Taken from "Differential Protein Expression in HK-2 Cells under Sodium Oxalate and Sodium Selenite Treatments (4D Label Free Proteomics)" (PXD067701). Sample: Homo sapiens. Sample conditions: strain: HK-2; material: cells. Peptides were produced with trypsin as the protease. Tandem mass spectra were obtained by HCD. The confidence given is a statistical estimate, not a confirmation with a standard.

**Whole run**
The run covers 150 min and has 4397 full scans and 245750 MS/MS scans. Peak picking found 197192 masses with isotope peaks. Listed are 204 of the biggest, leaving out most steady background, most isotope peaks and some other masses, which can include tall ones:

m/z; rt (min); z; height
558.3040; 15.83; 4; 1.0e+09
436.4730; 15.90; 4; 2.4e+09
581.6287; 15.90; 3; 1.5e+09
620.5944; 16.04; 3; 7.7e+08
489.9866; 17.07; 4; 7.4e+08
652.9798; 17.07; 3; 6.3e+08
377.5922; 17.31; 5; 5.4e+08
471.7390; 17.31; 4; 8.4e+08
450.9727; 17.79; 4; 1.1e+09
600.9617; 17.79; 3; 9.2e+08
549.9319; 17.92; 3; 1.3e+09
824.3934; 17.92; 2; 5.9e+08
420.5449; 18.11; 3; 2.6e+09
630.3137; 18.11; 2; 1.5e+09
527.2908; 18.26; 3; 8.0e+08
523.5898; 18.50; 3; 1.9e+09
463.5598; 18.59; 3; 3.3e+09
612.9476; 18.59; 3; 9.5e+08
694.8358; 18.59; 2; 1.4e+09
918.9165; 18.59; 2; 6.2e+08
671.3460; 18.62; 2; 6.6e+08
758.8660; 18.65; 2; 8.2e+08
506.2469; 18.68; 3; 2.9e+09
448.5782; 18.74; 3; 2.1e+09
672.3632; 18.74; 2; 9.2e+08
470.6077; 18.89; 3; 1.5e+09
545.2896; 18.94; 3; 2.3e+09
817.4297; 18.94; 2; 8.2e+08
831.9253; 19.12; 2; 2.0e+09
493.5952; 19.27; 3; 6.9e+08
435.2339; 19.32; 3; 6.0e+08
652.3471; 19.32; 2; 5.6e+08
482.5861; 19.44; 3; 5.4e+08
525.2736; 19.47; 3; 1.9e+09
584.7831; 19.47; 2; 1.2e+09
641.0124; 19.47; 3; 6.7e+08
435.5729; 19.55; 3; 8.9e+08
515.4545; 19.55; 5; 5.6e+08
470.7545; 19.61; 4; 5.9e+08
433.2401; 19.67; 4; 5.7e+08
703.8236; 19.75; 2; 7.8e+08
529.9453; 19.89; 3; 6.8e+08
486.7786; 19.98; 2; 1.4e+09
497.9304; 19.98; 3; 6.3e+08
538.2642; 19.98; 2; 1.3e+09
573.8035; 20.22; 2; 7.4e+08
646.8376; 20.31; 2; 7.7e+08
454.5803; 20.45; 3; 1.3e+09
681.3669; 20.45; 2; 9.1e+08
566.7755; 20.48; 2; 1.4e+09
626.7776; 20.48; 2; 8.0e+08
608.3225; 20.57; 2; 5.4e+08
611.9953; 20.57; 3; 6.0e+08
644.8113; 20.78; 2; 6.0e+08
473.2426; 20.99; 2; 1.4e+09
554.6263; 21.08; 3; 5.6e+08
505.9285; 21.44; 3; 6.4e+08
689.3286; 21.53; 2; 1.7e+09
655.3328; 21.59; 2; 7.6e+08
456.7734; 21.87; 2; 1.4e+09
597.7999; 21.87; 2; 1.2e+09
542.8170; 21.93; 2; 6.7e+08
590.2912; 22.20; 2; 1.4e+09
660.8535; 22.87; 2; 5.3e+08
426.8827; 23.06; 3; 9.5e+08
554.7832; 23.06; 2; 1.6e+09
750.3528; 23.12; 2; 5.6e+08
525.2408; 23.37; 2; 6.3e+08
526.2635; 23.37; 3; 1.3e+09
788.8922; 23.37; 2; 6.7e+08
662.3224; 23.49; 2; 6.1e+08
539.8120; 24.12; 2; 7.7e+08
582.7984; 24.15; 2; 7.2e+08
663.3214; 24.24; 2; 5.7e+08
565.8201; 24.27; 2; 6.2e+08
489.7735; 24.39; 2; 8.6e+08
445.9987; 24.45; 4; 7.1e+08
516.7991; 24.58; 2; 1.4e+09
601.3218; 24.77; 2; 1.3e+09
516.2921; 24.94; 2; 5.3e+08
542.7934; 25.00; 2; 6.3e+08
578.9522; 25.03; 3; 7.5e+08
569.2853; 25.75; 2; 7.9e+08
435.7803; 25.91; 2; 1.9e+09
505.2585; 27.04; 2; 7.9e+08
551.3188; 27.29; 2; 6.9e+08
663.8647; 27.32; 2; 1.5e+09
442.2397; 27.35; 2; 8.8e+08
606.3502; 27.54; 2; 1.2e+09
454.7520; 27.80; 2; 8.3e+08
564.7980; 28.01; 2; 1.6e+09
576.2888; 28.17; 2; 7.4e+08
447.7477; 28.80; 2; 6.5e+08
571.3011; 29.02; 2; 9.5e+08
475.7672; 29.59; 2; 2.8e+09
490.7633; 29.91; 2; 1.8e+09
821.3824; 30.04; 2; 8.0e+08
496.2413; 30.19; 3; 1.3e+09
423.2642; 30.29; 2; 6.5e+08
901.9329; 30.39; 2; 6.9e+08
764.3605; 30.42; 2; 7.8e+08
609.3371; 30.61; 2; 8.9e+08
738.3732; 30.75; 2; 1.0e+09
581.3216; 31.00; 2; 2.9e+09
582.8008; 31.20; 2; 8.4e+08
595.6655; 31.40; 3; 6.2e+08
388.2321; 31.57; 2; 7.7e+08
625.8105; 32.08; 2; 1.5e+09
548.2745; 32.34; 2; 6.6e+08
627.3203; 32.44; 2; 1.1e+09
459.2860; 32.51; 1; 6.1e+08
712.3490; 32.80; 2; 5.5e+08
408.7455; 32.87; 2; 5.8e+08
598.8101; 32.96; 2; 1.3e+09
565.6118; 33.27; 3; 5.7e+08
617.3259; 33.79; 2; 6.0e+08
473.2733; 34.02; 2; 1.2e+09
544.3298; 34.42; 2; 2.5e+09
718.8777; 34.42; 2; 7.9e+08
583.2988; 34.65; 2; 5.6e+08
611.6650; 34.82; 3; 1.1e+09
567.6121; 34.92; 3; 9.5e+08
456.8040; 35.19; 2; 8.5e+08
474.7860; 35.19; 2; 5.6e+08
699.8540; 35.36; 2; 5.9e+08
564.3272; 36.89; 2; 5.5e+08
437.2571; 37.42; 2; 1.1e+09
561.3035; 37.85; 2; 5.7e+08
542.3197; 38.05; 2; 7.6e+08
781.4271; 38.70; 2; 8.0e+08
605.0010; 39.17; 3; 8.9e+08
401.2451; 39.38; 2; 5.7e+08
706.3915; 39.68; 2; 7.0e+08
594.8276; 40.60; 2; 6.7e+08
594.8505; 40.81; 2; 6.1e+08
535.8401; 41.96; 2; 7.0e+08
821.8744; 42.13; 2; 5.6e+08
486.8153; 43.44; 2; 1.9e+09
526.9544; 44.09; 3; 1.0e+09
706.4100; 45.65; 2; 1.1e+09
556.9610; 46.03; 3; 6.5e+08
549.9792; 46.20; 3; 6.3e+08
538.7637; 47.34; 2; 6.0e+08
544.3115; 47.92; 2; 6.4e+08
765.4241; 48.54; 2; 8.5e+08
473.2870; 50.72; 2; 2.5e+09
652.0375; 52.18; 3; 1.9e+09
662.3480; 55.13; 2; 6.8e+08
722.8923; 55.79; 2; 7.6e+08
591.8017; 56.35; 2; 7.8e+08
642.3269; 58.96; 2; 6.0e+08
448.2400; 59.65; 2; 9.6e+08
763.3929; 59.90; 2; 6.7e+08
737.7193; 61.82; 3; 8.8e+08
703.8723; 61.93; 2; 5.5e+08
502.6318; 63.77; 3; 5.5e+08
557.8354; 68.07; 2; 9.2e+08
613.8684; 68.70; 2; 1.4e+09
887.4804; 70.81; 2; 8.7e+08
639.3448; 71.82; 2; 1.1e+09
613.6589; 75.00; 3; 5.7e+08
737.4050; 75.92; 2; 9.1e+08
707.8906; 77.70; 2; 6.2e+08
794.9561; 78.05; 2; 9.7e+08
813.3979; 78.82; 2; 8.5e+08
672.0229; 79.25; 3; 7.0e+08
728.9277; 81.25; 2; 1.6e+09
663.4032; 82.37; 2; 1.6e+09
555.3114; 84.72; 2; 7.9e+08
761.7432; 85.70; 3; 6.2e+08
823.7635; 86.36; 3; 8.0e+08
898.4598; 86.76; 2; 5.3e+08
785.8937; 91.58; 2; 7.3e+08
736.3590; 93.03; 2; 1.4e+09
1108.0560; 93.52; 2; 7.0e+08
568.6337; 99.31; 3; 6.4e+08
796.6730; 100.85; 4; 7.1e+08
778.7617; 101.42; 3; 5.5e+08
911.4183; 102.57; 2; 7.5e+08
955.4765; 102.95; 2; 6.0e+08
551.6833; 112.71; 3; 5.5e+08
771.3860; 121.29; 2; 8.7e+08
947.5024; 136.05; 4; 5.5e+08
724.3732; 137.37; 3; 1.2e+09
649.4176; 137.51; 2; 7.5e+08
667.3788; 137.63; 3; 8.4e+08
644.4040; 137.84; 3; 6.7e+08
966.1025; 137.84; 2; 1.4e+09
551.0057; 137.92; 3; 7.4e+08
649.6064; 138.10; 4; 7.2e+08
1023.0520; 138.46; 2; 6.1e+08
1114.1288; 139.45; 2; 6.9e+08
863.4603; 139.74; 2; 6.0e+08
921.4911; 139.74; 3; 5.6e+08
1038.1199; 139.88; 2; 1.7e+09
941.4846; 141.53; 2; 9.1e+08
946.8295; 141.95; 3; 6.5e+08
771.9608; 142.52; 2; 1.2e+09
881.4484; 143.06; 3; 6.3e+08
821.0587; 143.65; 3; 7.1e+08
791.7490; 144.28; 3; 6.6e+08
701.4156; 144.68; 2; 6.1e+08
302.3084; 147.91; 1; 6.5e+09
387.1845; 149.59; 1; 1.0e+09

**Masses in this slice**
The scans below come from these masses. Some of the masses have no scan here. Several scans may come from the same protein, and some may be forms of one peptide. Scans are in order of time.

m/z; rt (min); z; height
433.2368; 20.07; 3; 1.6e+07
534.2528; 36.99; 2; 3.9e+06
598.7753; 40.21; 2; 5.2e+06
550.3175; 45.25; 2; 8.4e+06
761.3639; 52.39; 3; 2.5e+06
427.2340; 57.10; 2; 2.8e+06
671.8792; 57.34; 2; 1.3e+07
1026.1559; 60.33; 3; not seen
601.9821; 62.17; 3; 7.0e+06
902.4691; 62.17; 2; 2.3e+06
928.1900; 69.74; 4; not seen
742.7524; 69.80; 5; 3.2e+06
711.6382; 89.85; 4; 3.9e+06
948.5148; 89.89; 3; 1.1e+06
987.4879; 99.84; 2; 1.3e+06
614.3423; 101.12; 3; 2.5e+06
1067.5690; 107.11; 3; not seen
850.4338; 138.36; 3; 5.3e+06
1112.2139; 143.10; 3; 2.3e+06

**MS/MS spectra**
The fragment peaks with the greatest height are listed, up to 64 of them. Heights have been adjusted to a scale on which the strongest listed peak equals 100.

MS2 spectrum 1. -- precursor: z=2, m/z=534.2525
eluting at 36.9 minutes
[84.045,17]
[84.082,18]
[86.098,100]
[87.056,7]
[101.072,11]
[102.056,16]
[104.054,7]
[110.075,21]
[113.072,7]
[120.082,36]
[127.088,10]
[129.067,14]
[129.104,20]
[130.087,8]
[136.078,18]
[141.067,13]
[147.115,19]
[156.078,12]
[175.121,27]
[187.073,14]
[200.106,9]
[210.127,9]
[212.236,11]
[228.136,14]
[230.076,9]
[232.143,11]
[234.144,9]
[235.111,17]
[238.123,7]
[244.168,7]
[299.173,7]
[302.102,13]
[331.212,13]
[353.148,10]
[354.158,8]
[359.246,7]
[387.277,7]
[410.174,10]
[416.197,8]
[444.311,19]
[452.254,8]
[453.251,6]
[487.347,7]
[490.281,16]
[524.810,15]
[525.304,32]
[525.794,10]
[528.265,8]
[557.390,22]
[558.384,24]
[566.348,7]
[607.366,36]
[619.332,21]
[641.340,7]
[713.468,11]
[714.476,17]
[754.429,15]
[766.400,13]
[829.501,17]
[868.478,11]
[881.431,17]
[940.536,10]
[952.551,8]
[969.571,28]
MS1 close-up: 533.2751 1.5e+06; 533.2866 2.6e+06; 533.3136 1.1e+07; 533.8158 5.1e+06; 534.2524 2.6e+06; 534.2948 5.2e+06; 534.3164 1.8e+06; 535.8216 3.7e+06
Annotation: 84.045 (immonium E-H2O) | 86.098 (immonium L/I) | 102.056 (immonium E) | 104.054 (immonium M) | 120.082 (immonium F) | 175.121 (y1) | 187.073 (b2) | 302.102 (b3) | 359.246 (y3) | 490.281 (y4) | 619.332 (y5) | 766.400 (y6) | 881.431 (y7)
Plausible peptides:
#1 ADDFEMAIR: almost certain
Source protein: Prolyl 3-hydroxylase 2 (P3H2, Q8IVL5)

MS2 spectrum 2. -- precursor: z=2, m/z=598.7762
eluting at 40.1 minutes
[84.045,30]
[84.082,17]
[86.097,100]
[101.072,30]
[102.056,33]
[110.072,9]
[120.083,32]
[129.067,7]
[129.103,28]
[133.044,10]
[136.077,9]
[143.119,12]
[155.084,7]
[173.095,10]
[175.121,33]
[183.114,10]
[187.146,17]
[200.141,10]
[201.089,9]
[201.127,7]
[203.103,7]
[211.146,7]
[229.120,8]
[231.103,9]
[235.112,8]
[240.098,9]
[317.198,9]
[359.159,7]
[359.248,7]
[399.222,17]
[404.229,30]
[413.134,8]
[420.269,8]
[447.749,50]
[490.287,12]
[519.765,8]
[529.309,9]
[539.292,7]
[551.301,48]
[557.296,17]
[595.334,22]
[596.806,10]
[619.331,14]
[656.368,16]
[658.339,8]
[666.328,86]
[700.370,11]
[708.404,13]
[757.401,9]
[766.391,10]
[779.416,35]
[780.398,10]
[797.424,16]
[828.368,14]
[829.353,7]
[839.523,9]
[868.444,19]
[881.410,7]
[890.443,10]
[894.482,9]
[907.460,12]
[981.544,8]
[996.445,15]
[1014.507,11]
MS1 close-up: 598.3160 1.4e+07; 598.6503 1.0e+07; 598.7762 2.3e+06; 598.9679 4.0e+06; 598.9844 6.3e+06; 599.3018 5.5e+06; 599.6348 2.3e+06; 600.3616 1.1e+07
Compared with scan 1, the neutral mass is about 129.05 Da heavier. Shared peaks include scan 1's y1, y3, y4, y5 and y6.
Annotation: 84.045 (immonium E-H2O) | 86.097 (immonium L/I) | 102.056 (a1) | 120.083 (immonium F) | 173.095 (a2) | 175.121 (y1) | 201.089 (b2) | 359.248 (y3) | 413.134 (b4-H2O) | 490.287 (y4) | 619.331 (y5) | 766.391 (y6) | 881.410 (y7) | 996.445 (y8)
Plausible peptides:
#1 EADDFEMAIR: highly likely
Source protein: Prolyl 3-hydroxylase 2 (P3H2, Q8IVL5)

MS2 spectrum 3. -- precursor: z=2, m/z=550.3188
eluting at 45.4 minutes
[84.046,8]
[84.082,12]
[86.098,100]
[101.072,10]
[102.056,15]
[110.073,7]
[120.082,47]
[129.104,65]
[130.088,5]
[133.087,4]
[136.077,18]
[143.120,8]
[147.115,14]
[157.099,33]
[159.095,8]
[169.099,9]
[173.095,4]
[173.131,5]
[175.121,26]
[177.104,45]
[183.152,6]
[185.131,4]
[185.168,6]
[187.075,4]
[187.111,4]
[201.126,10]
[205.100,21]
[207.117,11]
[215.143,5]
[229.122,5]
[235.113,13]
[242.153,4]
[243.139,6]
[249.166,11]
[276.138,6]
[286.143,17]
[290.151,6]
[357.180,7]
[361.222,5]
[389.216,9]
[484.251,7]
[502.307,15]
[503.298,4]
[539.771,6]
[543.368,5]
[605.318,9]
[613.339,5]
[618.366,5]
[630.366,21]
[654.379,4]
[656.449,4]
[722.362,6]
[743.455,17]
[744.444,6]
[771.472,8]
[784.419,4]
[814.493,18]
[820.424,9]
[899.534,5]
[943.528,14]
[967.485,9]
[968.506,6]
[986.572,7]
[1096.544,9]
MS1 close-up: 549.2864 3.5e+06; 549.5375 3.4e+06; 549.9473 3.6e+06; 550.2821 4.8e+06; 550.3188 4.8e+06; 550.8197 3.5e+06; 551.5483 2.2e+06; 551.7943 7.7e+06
Annotation: 84.046 (immonium E-H2O) | 86.098 (immonium L/I) | 101.072 (immonium Q) | 102.056 (immonium E) | 129.104 (a2) | 157.099 (b2) | 175.121 (y1) | 185.131 (internal AL) | 201.126 (internal VE-CO) | 229.122 (internal VE) | 242.153 (internal LQ) | 286.143 (b3) | 290.151 (y2) | 357.180 (b4) | 389.216 (y3) | 502.307 (y4) | 613.339 (y5-NH3) | 630.366 (y5) | 743.455 (y6) | 814.493 (y7) | 943.528 (y8)
Plausible peptides:
#1 GVEALQLVDR: almost certain
Source protein: Prolyl 3-hydroxylase 2 (P3H2, Q8IVL5)

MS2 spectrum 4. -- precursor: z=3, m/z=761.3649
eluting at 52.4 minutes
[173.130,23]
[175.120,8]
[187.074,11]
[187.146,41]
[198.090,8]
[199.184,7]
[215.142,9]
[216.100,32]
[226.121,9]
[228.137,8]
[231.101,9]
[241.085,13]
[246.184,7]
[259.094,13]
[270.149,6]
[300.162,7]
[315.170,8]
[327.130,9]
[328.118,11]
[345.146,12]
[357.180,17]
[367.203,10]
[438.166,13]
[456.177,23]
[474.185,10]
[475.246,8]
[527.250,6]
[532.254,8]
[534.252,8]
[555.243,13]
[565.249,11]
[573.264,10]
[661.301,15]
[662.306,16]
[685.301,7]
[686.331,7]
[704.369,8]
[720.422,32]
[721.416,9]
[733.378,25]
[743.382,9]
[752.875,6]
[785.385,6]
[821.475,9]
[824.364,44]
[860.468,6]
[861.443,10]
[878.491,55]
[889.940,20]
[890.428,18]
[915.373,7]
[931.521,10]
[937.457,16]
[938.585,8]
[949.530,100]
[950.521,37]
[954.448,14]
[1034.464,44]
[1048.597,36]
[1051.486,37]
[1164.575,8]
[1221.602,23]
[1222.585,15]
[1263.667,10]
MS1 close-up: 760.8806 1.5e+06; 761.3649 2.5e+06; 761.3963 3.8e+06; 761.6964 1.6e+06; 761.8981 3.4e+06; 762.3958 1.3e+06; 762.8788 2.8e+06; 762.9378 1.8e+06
Annotation: 187.146 (a2) | 215.142 (b2) | 367.203 (y3) | 662.306 (y10-NH3++) | 889.940 (y14++) | 954.448 (y15++) | 1034.464 (y16++)
Plausible peptides:
#1 TLC(+57.02)EGPQRFEEYEYLGYK: about even
Source protein: Prolyl 3-hydroxylase 2 (P3H2, Q8IVL5), if the peptide is right

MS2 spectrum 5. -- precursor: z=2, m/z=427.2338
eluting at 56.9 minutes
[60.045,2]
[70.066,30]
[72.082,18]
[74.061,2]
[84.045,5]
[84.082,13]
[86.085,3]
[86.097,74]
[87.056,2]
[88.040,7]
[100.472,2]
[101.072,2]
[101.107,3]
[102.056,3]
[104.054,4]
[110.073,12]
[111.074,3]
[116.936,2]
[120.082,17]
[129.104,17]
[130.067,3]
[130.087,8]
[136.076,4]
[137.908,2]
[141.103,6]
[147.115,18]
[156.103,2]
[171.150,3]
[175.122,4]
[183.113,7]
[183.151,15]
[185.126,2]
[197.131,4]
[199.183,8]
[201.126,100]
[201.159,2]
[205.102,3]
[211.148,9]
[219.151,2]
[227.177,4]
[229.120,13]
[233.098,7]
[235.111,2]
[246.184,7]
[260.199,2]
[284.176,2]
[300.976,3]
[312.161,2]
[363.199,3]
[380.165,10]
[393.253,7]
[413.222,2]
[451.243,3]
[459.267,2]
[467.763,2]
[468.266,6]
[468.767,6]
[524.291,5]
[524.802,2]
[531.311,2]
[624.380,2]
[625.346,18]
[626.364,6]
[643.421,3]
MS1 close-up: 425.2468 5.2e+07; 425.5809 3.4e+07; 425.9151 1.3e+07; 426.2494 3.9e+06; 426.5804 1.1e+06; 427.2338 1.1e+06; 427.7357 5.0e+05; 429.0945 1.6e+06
Annotation: 72.082 (immonium V) | 74.061 (immonium T) | 84.082 (immonium K-NH3) | 86.097 (immonium L/I) | 88.040 (a1) | 101.107 (immonium K) | 104.054 (immonium M) | 120.082 (immonium F) | 129.104 (y1-H2O) | 130.087 (y1-NH3) | 147.115 (y1) | 201.126 (a2) | 205.102 (internal TM-CO) | 229.120 (b2) | 233.098 (internal TM) | 246.184 (y2) | 312.161 (b3-H2O) | 380.165 (internal TMF) | 393.253 (y3) | 524.291 (y4) | 625.346 (y5)
Plausible peptides:
#1 DLTMFVK: almost certain
Source protein: Prolyl 3-hydroxylase 2 (P3H2, Q8IVL5)

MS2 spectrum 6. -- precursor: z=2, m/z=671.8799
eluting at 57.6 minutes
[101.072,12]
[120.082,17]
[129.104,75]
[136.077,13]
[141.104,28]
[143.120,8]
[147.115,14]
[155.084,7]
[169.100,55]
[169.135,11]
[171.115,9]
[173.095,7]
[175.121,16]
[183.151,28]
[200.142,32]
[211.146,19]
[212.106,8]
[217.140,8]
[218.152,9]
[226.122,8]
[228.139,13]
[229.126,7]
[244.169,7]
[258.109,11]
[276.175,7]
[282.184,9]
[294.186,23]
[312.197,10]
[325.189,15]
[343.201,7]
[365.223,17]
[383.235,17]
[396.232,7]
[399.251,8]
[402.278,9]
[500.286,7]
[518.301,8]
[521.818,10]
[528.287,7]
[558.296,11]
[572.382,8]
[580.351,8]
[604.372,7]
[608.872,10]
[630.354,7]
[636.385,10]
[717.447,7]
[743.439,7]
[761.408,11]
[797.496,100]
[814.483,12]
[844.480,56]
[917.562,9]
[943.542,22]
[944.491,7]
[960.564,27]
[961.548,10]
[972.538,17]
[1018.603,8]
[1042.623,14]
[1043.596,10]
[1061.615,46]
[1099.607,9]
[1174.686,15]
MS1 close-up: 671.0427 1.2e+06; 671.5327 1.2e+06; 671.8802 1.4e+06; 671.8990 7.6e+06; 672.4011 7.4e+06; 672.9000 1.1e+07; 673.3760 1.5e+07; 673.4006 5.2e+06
Relative to scan 3, this peptide measures about 243.12 Da heavier. The peaks in common include scan 3's y1, y5, y6 and y7.
Annotation: 101.072 (immonium Q) | 155.084 (b2-H2O) | 173.095 (b2) | 175.121 (y1) | 226.122 (b3-H2O) | 630.354 (y5) | 743.439 (y6) | 814.483 (y7) | 1099.607 (y10)
Plausible peptides:
#1 ATAGVEALQLVDR: highly likely
Source protein: Prolyl 3-hydroxylase 2 (P3H2, Q8IVL5)

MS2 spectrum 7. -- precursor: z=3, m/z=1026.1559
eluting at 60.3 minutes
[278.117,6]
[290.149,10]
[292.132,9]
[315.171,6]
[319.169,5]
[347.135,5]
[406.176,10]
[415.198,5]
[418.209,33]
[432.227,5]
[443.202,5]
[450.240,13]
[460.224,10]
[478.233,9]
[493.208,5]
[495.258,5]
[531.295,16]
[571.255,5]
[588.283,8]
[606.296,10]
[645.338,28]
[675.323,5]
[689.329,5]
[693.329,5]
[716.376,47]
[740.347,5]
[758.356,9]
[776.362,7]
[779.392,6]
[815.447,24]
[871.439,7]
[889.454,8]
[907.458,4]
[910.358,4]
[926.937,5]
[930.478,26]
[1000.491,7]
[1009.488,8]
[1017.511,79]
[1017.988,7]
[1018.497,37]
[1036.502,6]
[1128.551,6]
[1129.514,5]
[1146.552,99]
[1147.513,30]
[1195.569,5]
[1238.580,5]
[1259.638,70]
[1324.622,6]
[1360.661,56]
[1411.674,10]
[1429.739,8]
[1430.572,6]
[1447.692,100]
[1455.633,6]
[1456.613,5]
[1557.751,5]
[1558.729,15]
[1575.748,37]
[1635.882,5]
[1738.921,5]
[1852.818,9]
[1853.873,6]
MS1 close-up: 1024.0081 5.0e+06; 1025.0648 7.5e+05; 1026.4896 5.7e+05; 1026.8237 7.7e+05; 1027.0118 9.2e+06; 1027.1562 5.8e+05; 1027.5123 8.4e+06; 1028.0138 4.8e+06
Annotation: 290.149 (b6++) | 460.224 (y7-NH3++) | 1195.569 (y9) | 1455.633 (y11)
Plausible peptides:
#1 AVEAAHTFFVANPEHMEMQQNIENYR: about even
#2 YNEQHVPGSPFTARVTGDDSMRM(+15.99)SHLK: less likely
Source protein: Prolyl 3-hydroxylase 2 (P3H2, Q8IVL5), if the peptide is right

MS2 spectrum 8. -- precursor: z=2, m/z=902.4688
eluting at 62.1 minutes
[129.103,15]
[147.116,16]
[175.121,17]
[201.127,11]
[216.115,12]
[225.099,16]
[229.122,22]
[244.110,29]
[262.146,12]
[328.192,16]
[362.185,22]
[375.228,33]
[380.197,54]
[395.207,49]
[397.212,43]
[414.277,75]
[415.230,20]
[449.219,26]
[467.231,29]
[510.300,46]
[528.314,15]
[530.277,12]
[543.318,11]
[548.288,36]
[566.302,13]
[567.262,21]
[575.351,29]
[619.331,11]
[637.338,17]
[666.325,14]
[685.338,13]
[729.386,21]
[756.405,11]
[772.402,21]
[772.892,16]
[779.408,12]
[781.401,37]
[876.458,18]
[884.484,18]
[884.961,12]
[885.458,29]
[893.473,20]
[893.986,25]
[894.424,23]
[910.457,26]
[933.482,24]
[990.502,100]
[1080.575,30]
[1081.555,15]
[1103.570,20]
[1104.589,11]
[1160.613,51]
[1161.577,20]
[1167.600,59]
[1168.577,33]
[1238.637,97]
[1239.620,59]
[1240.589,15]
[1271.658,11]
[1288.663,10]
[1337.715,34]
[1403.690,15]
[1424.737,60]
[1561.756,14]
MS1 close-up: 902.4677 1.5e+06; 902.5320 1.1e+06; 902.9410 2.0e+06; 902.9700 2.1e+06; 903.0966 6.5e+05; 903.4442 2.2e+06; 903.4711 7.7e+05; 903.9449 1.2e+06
Annotation: 175.121 (y1) | 225.099 (internal HS) | 362.185 (b3-H2O) | 380.197 (b3) | 395.207 (y3) | 449.219 (b4-H2O) | 467.231 (b4) | 548.288 (b5-H2O) | 566.302 (b5) | 567.262 (y5) | 619.331 (b12++) | 637.338 (b6) | 666.325 (y6) | 772.402 (y15-H2O++) | 772.892 (y15-NH3++) | 779.408 (y7) | 781.401 (y15++) | 876.458 (b9-H2O) | 893.473 (precursor-H2O++) | 910.457 (y8) | 1080.575 (y10) | 1167.600 (y11) | 1238.637 (y12) | 1337.715 (y13) | 1424.737 (y14)
Plausible peptides:
#1 ELHSVASGIMLVGDGYR: almost certain
Source protein: Prolyl 3-hydroxylase 2 (P3H2, Q8IVL5)

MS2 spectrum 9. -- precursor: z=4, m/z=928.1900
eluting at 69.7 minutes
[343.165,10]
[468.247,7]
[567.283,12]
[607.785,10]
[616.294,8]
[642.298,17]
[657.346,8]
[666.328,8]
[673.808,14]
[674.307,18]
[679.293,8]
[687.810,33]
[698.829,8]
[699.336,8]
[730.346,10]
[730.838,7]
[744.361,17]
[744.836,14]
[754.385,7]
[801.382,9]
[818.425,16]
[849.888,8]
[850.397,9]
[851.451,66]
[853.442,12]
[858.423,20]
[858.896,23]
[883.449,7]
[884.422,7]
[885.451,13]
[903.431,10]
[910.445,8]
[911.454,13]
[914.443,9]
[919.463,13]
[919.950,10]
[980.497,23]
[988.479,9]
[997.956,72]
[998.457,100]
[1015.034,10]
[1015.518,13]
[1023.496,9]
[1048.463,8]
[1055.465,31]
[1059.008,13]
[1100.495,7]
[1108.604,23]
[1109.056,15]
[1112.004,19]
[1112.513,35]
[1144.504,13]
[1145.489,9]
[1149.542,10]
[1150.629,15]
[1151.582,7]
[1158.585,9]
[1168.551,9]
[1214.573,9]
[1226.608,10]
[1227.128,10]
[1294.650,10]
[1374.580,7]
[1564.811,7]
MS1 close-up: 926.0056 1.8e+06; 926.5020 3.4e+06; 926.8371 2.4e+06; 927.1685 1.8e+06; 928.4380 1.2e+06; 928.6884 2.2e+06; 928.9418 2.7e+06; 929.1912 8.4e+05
Annotation: 343.165 (b3) | 607.785 (b11++) | 657.346 (y5) | 679.293 (b12-NH3++) | 687.810 (b12++) | 754.385 (y6) | 849.888 (b15-NH3++) | 850.397 (b15-NH3++ iso1) | 851.451 (y7) | 914.443 (b8) | 980.497 (y8) | 997.956 (y16++) | 998.457 (b18-NH3++) | 1048.463 (y26+++) | 1055.465 (y17++) | 1100.495 (b10) | 1112.004 (y18++) | 1112.513 (y18++ iso1) | 1168.551 (y19++) | 1214.573 (b11) | 1294.650 (y10) | 1374.580 (b12)
Plausible peptides:
#1 NDLSHPIHADNC(+57.02)LLDPEANEC(+57.02)WKEPPAYTFR: highly likely
Source protein: Prolyl 3-hydroxylase 2 (P3H2, Q8IVL5)

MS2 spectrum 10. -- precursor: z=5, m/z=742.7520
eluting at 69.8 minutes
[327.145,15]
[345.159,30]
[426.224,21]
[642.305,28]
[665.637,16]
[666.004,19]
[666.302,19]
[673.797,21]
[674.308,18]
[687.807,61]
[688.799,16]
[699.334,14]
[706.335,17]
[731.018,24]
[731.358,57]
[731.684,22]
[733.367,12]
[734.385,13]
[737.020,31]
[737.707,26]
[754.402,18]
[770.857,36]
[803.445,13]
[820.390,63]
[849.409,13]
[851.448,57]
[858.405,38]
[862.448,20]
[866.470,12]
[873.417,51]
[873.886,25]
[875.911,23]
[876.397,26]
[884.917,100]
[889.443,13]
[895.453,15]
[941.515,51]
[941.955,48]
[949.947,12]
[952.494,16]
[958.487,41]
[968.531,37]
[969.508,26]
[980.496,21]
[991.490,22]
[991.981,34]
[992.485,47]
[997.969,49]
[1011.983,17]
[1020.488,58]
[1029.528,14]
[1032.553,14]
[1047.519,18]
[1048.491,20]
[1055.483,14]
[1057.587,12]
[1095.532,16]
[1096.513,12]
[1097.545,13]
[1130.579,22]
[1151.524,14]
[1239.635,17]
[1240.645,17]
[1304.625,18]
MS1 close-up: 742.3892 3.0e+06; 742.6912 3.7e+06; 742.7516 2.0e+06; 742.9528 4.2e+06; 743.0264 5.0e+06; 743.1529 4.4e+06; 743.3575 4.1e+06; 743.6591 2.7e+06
Same neutral mass as scan 9, in a different charge state and at about the same time. Shared peaks include scan 9's b12++, y6, y7, y8, y16++ and y17++.
Annotation: 426.224 (y7++) | 665.637 (y16+++) | 687.807 (b12++) | 754.402 (y6) | 849.409 (y13++) | 851.448 (y7) | 858.405 (b15++) | 875.911 (y14-H2O++) | 876.397 (y14-NH3++) | 884.917 (y14++) | 980.496 (y8) | 997.969 (y16++) | 1048.491 (y26+++) | 1055.483 (y17++) | 1096.513 (b28+++)
Plausible peptides:
#1 NDLSHPIHADNC(+57.02)LLDPEANEC(+57.02)WKEPPAYTFR: highly likely
Source protein: Prolyl 3-hydroxylase 2 (P3H2, Q8IVL5)

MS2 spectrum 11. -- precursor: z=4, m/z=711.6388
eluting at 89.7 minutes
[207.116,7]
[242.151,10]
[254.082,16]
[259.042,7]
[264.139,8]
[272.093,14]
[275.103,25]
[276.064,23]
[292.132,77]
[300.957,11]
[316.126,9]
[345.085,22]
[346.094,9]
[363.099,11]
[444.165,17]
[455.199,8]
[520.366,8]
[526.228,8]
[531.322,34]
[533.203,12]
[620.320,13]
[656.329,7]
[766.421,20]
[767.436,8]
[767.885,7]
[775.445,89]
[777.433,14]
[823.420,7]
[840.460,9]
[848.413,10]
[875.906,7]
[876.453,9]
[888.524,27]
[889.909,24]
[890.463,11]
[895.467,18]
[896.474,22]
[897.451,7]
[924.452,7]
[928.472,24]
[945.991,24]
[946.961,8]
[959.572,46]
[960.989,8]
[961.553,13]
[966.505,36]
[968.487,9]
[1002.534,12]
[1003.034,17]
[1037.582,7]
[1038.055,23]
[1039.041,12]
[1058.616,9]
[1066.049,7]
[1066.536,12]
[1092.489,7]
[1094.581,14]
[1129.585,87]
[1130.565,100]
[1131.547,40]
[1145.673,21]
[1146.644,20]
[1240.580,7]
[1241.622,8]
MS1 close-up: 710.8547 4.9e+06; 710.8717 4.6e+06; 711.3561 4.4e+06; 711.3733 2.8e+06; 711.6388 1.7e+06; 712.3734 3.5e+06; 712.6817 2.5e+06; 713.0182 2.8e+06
Annotation: 242.151 (b2) | 656.329 (b6) | 823.420 (b8-NH3) | 945.991 (y16++) | 1002.534 (y17++) | 1003.034 (y17++ iso1) | 1038.055 (y18++)
Plausible peptides:
#1 IQADEVIAILDQEQQGKHELNINPK: about even
Source protein: Prolyl 3-hydroxylase 2 (P3H2, Q8IVL5), if the peptide is right

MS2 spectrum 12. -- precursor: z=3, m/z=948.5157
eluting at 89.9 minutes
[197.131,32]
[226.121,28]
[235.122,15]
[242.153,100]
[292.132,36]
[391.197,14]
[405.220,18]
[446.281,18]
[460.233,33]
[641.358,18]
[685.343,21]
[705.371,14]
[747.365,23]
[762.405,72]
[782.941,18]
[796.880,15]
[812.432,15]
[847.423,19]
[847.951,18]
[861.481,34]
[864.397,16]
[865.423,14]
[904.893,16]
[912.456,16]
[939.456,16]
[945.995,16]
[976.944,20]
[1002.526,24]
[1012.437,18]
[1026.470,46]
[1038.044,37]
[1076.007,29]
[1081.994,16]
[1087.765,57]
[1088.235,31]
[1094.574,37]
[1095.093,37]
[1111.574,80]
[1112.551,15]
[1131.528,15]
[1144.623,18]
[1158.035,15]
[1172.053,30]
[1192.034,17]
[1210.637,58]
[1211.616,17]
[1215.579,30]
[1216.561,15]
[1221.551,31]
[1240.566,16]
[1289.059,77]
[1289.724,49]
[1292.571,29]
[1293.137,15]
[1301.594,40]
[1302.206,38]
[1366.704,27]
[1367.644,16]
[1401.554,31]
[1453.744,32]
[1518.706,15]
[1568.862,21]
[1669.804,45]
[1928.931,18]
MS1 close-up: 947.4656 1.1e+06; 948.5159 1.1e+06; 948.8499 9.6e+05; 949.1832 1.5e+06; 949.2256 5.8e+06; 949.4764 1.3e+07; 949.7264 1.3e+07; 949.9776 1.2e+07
Annotation: 242.153 (b2) | 945.995 (y16++) | 1002.526 (y17++) | 1038.044 (y18++) | 1094.574 (y19++)
Plausible peptides:
#1 IQADEVIAILDQEQQGKHELNINPK: about even
Source protein: Prolyl 3-hydroxylase 2 (P3H2, Q8IVL5), if the peptide is right

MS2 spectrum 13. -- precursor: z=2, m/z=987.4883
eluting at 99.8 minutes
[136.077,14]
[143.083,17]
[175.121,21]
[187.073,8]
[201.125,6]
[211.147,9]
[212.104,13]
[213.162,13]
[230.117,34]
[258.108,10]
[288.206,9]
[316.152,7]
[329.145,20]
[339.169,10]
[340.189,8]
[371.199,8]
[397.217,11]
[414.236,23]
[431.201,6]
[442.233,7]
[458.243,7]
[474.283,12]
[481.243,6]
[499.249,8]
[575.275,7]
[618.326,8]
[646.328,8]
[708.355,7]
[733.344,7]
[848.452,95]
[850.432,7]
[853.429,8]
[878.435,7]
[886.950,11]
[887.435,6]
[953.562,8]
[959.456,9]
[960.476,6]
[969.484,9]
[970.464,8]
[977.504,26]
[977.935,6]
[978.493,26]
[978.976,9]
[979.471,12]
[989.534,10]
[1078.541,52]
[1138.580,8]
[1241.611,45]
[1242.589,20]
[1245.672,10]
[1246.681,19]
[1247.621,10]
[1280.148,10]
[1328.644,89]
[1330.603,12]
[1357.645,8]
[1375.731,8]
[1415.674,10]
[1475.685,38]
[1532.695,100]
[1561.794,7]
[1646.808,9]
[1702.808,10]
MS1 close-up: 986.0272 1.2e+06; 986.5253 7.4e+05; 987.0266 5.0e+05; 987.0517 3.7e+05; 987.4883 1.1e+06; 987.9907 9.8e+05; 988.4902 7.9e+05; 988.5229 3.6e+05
Annotation: 136.077 (immonium Y) | 143.083 (b2) | 175.121 (y1) | 187.073 (internal EG) | 212.104 (internal PN) | 258.108 (internal AEG) | 288.206 (y2) | 329.145 (b4) | 414.236 (a5) | 442.233 (b5) | 474.283 (y3) | 481.243 (b6-H2O) | 499.249 (b6) | 618.326 (a7) | 646.328 (b7) | 733.344 (b8) | 848.452 (y6) | 959.456 (y7-H2O) | 960.476 (y7-NH3) | 977.504 (y7) | 978.493 (precursor-H2O++) | 978.976 (precursor-NH3++) | 979.471 (b10-H2O) | 1078.541 (y8) | 1241.611 (y9) | 1328.644 (y10) | 1475.685 (y11) | 1532.695 (y12) | 1702.808 (y14)
Plausible peptides:
#1 AAEGLGFSYTEPNYWIR: almost certain
Source protein: Prolyl 3-hydroxylase 2 (P3H2, Q8IVL5)

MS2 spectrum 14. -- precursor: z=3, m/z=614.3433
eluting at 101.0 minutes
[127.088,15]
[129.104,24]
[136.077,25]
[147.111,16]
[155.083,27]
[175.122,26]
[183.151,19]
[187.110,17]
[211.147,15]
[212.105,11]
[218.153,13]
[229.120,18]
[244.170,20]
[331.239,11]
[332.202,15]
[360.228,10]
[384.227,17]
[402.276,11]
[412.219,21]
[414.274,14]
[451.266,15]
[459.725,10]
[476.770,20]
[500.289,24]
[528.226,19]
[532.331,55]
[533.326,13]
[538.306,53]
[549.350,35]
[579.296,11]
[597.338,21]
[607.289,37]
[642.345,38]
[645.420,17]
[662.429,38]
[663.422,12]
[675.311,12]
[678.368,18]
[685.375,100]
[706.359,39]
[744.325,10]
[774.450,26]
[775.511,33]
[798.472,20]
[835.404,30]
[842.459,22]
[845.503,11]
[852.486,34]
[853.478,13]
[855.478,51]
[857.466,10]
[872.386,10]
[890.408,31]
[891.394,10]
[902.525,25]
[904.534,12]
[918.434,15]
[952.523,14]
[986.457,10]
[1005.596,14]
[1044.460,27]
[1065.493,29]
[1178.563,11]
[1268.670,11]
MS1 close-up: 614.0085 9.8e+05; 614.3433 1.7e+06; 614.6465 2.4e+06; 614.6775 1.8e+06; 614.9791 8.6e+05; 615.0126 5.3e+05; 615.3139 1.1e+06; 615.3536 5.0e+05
Annotation: 175.122 (y1) | 183.151 (a2) | 211.147 (b2) | 500.289 (y9++) | 532.331 (y4) | 645.420 (y5) | 842.459 (b9) | 845.503 (y7) | 855.478 (y17-H2O++) | 902.525 (y8)
Plausible peptides:
#1 LPPPPPGEGPGAELPLFR: highly likely
Source protein: Prolyl 3-hydroxylase 2 (P3H2, Q8IVL5)
Probable co-eluting peptide: ARESYVETELIFALAK, charge 3, m/z 614.00; its peaks: 218.153 (y2) | 331.239 (y3) | 402.276 (y4) | 549.350 (y5) | 607.289 (b5) | 662.429 (y6) | 706.359 (b6) | 835.404 (b7)

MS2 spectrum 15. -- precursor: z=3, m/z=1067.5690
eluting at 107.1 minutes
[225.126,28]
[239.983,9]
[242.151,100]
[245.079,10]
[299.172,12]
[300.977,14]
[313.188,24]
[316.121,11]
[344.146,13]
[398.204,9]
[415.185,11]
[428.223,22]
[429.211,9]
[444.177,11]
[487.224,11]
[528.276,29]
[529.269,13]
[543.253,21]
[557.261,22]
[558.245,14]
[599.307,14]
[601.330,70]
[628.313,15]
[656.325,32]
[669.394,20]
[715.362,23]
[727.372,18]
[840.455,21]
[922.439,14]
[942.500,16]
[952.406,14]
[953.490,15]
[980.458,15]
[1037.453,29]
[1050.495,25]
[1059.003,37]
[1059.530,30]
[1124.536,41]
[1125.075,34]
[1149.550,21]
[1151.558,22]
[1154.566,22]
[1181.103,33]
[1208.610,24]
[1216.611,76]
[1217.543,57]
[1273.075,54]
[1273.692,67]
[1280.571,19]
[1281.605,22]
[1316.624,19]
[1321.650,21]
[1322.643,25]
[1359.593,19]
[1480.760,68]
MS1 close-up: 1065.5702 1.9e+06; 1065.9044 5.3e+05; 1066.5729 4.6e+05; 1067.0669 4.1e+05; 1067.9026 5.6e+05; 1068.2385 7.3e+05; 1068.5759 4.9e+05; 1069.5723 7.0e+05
Annotation: 225.126 (b2-NH3) | 242.151 (b2) | 313.188 (b3) | 344.146 (internal DEV) | 415.185 (internal ADEV) | 557.261 (b5) | 601.330 (y5) | 656.325 (b6) | 715.362 (y6) | 840.455 (b8) | 942.500 (y8) | 1059.003 (y18-H2O++) | 1181.103 (y20++) | 1216.611 (y21++) | 1321.650 (y11) | 1322.643 (y11 iso1)
Plausible peptides:
#1 IQADEVIAILDQEQQGKHELNINPKDEL: highly likely
Source protein: Prolyl 3-hydroxylase 2 (P3H2, Q8IVL5)

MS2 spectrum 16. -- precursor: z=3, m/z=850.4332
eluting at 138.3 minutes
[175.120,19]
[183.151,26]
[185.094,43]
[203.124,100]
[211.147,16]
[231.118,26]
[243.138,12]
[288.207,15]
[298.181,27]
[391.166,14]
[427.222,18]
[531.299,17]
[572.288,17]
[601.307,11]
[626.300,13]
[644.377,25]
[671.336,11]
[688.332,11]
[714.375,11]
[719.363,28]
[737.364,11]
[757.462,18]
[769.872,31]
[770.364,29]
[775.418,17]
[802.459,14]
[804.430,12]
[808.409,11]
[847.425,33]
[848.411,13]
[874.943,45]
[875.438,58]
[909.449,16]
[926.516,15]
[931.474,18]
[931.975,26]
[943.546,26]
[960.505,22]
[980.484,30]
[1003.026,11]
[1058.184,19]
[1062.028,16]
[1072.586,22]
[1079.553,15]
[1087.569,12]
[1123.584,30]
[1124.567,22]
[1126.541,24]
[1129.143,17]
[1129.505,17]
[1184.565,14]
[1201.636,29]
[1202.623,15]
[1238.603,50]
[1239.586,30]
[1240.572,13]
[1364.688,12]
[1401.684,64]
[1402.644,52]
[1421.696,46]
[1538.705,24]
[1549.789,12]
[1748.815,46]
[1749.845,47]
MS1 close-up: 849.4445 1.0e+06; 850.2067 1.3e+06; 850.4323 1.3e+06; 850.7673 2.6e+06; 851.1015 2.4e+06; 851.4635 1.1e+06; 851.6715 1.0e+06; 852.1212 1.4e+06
Annotation: 175.120 (y1) | 185.094 (b2) | 298.181 (b3) | 391.166 (internal ENF) | 427.222 (b4) | 572.288 (y4) | 601.307 (internal PIENF) | 626.300 (internal PLHYD) | 688.332 (b6) | 719.363 (y5) | 769.872 (y11++) | 847.425 (y6) | 874.943 (y13++) | 875.438 (y13++ iso1) | 931.474 (y14++) | 931.975 (y14++ iso1) | 960.505 (y7) | 980.484 (b16-H2O++) | 1062.028 (y16++) | 1123.584 (y8) | 1126.541 (y17++) | 1238.603 (y9) | 1401.684 (y10) | 1538.705 (y11) | 1748.815 (y13)
Plausible peptides:
#1 SPIENFLPLHYDYLQFAYYR: almost certain
Source protein: Prolyl 3-hydroxylase 2 (P3H2, Q8IVL5)

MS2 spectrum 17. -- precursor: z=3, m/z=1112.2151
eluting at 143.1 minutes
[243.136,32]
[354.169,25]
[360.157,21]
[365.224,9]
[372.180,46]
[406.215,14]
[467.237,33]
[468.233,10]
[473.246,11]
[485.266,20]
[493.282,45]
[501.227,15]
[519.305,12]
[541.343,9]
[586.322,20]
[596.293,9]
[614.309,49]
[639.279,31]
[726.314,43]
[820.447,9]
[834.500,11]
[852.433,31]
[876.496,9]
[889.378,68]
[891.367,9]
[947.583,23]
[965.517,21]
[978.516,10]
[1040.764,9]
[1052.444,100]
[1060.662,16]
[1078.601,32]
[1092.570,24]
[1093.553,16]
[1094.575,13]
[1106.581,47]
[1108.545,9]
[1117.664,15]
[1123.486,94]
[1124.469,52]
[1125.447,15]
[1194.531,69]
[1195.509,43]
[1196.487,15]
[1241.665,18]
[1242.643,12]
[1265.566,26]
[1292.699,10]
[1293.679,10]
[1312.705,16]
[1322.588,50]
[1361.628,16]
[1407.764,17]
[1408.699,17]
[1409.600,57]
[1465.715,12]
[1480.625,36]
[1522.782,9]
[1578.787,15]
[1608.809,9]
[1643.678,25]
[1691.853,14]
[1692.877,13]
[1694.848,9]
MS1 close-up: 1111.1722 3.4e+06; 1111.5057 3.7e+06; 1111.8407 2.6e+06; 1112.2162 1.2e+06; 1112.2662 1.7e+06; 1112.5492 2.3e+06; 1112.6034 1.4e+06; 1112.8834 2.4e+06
Annotation: 243.136 (b2) | 354.169 (b3-H2O) | 360.157 (internal PFD) | 365.224 (internal PGPL) | 372.180 (b3) | 467.237 (y3) | 473.246 (internal PFDL) | 485.266 (b4) | 493.282 (internal PGPLQ) | 596.293 (b5-H2O) | 614.309 (b5) | 639.279 (y5) | 726.314 (y6) | 889.378 (y7) | 978.516 (b9) | 1052.444 (y8) | 1106.581 (b10) | 1123.486 (y9) | 1194.531 (y10) | 1265.566 (y11) | 1322.588 (y12) | 1409.600 (y13) | 1465.715 (b13) | 1480.625 (y14) | 1578.787 (b14) | 1643.678 (y15)
Plausible peptides:
#1 ELELEPGPLQPFDLLYASGAAAYYSGDYER: almost certain
Source protein: Prolyl 3-hydroxylase 2 (P3H2, Q8IVL5)

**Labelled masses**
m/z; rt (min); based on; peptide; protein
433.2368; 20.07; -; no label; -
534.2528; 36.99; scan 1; ADDFEMAIR; P3H2
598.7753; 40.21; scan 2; EADDFEMAIR; P3H2
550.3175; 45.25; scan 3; GVEALQLVDR; P3H2
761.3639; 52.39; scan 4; TLC(+57.02)EGPQRFEEYEYLGYK (uncertain); P3H2, if the peptide is right
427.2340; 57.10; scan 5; DLTMFVK; P3H2
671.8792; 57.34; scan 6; ATAGVEALQLVDR; P3H2
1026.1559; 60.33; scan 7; AVEAAHTFFVANPEHMEMQQNIENYR (uncertain); P3H2, if the peptide is right
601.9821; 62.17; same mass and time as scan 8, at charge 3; ELHSVASGIMLVGDGYR; P3H2
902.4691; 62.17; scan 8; ELHSVASGIMLVGDGYR; P3H2
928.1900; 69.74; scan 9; NDLSHPIHADNC(+57.02)LLDPEANEC(+57.02)WKEPPAYTFR; P3H2
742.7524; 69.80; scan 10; NDLSHPIHADNC(+57.02)LLDPEANEC(+57.02)WKEPPAYTFR; P3H2
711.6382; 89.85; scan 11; IQADEVIAILDQEQQGKHELNINPK (uncertain); P3H2, if the peptide is right
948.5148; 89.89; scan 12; IQADEVIAILDQEQQGKHELNINPK (uncertain); P3H2, if the peptide is right
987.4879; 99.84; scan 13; AAEGLGFSYTEPNYWIR; P3H2
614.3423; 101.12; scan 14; LPPPPPGEGPGAELPLFR; P3H2
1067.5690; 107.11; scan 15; IQADEVIAILDQEQQGKHELNINPKDEL; P3H2
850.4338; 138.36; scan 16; SPIENFLPLHYDYLQFAYYR; P3H2
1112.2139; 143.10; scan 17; ELELEPGPLQPFDLLYASGAAAYYSGDYER; P3H2

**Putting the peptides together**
- Scans 1, 2, 3, 5, 6, 8, 9, 10, 13, 14, 15, 16 and 17: 12 peptides of Prolyl 3-hydroxylase 2 (P3H2, Q8IVL5). These scans cover residues 33-62, 94-111, 193-205, 222-231, 299-318, 367-373, 385-401, 478-494, 573-603 and 681-708 of its 708 residues. Scans 4, 7, 11 and 12 may belong here too.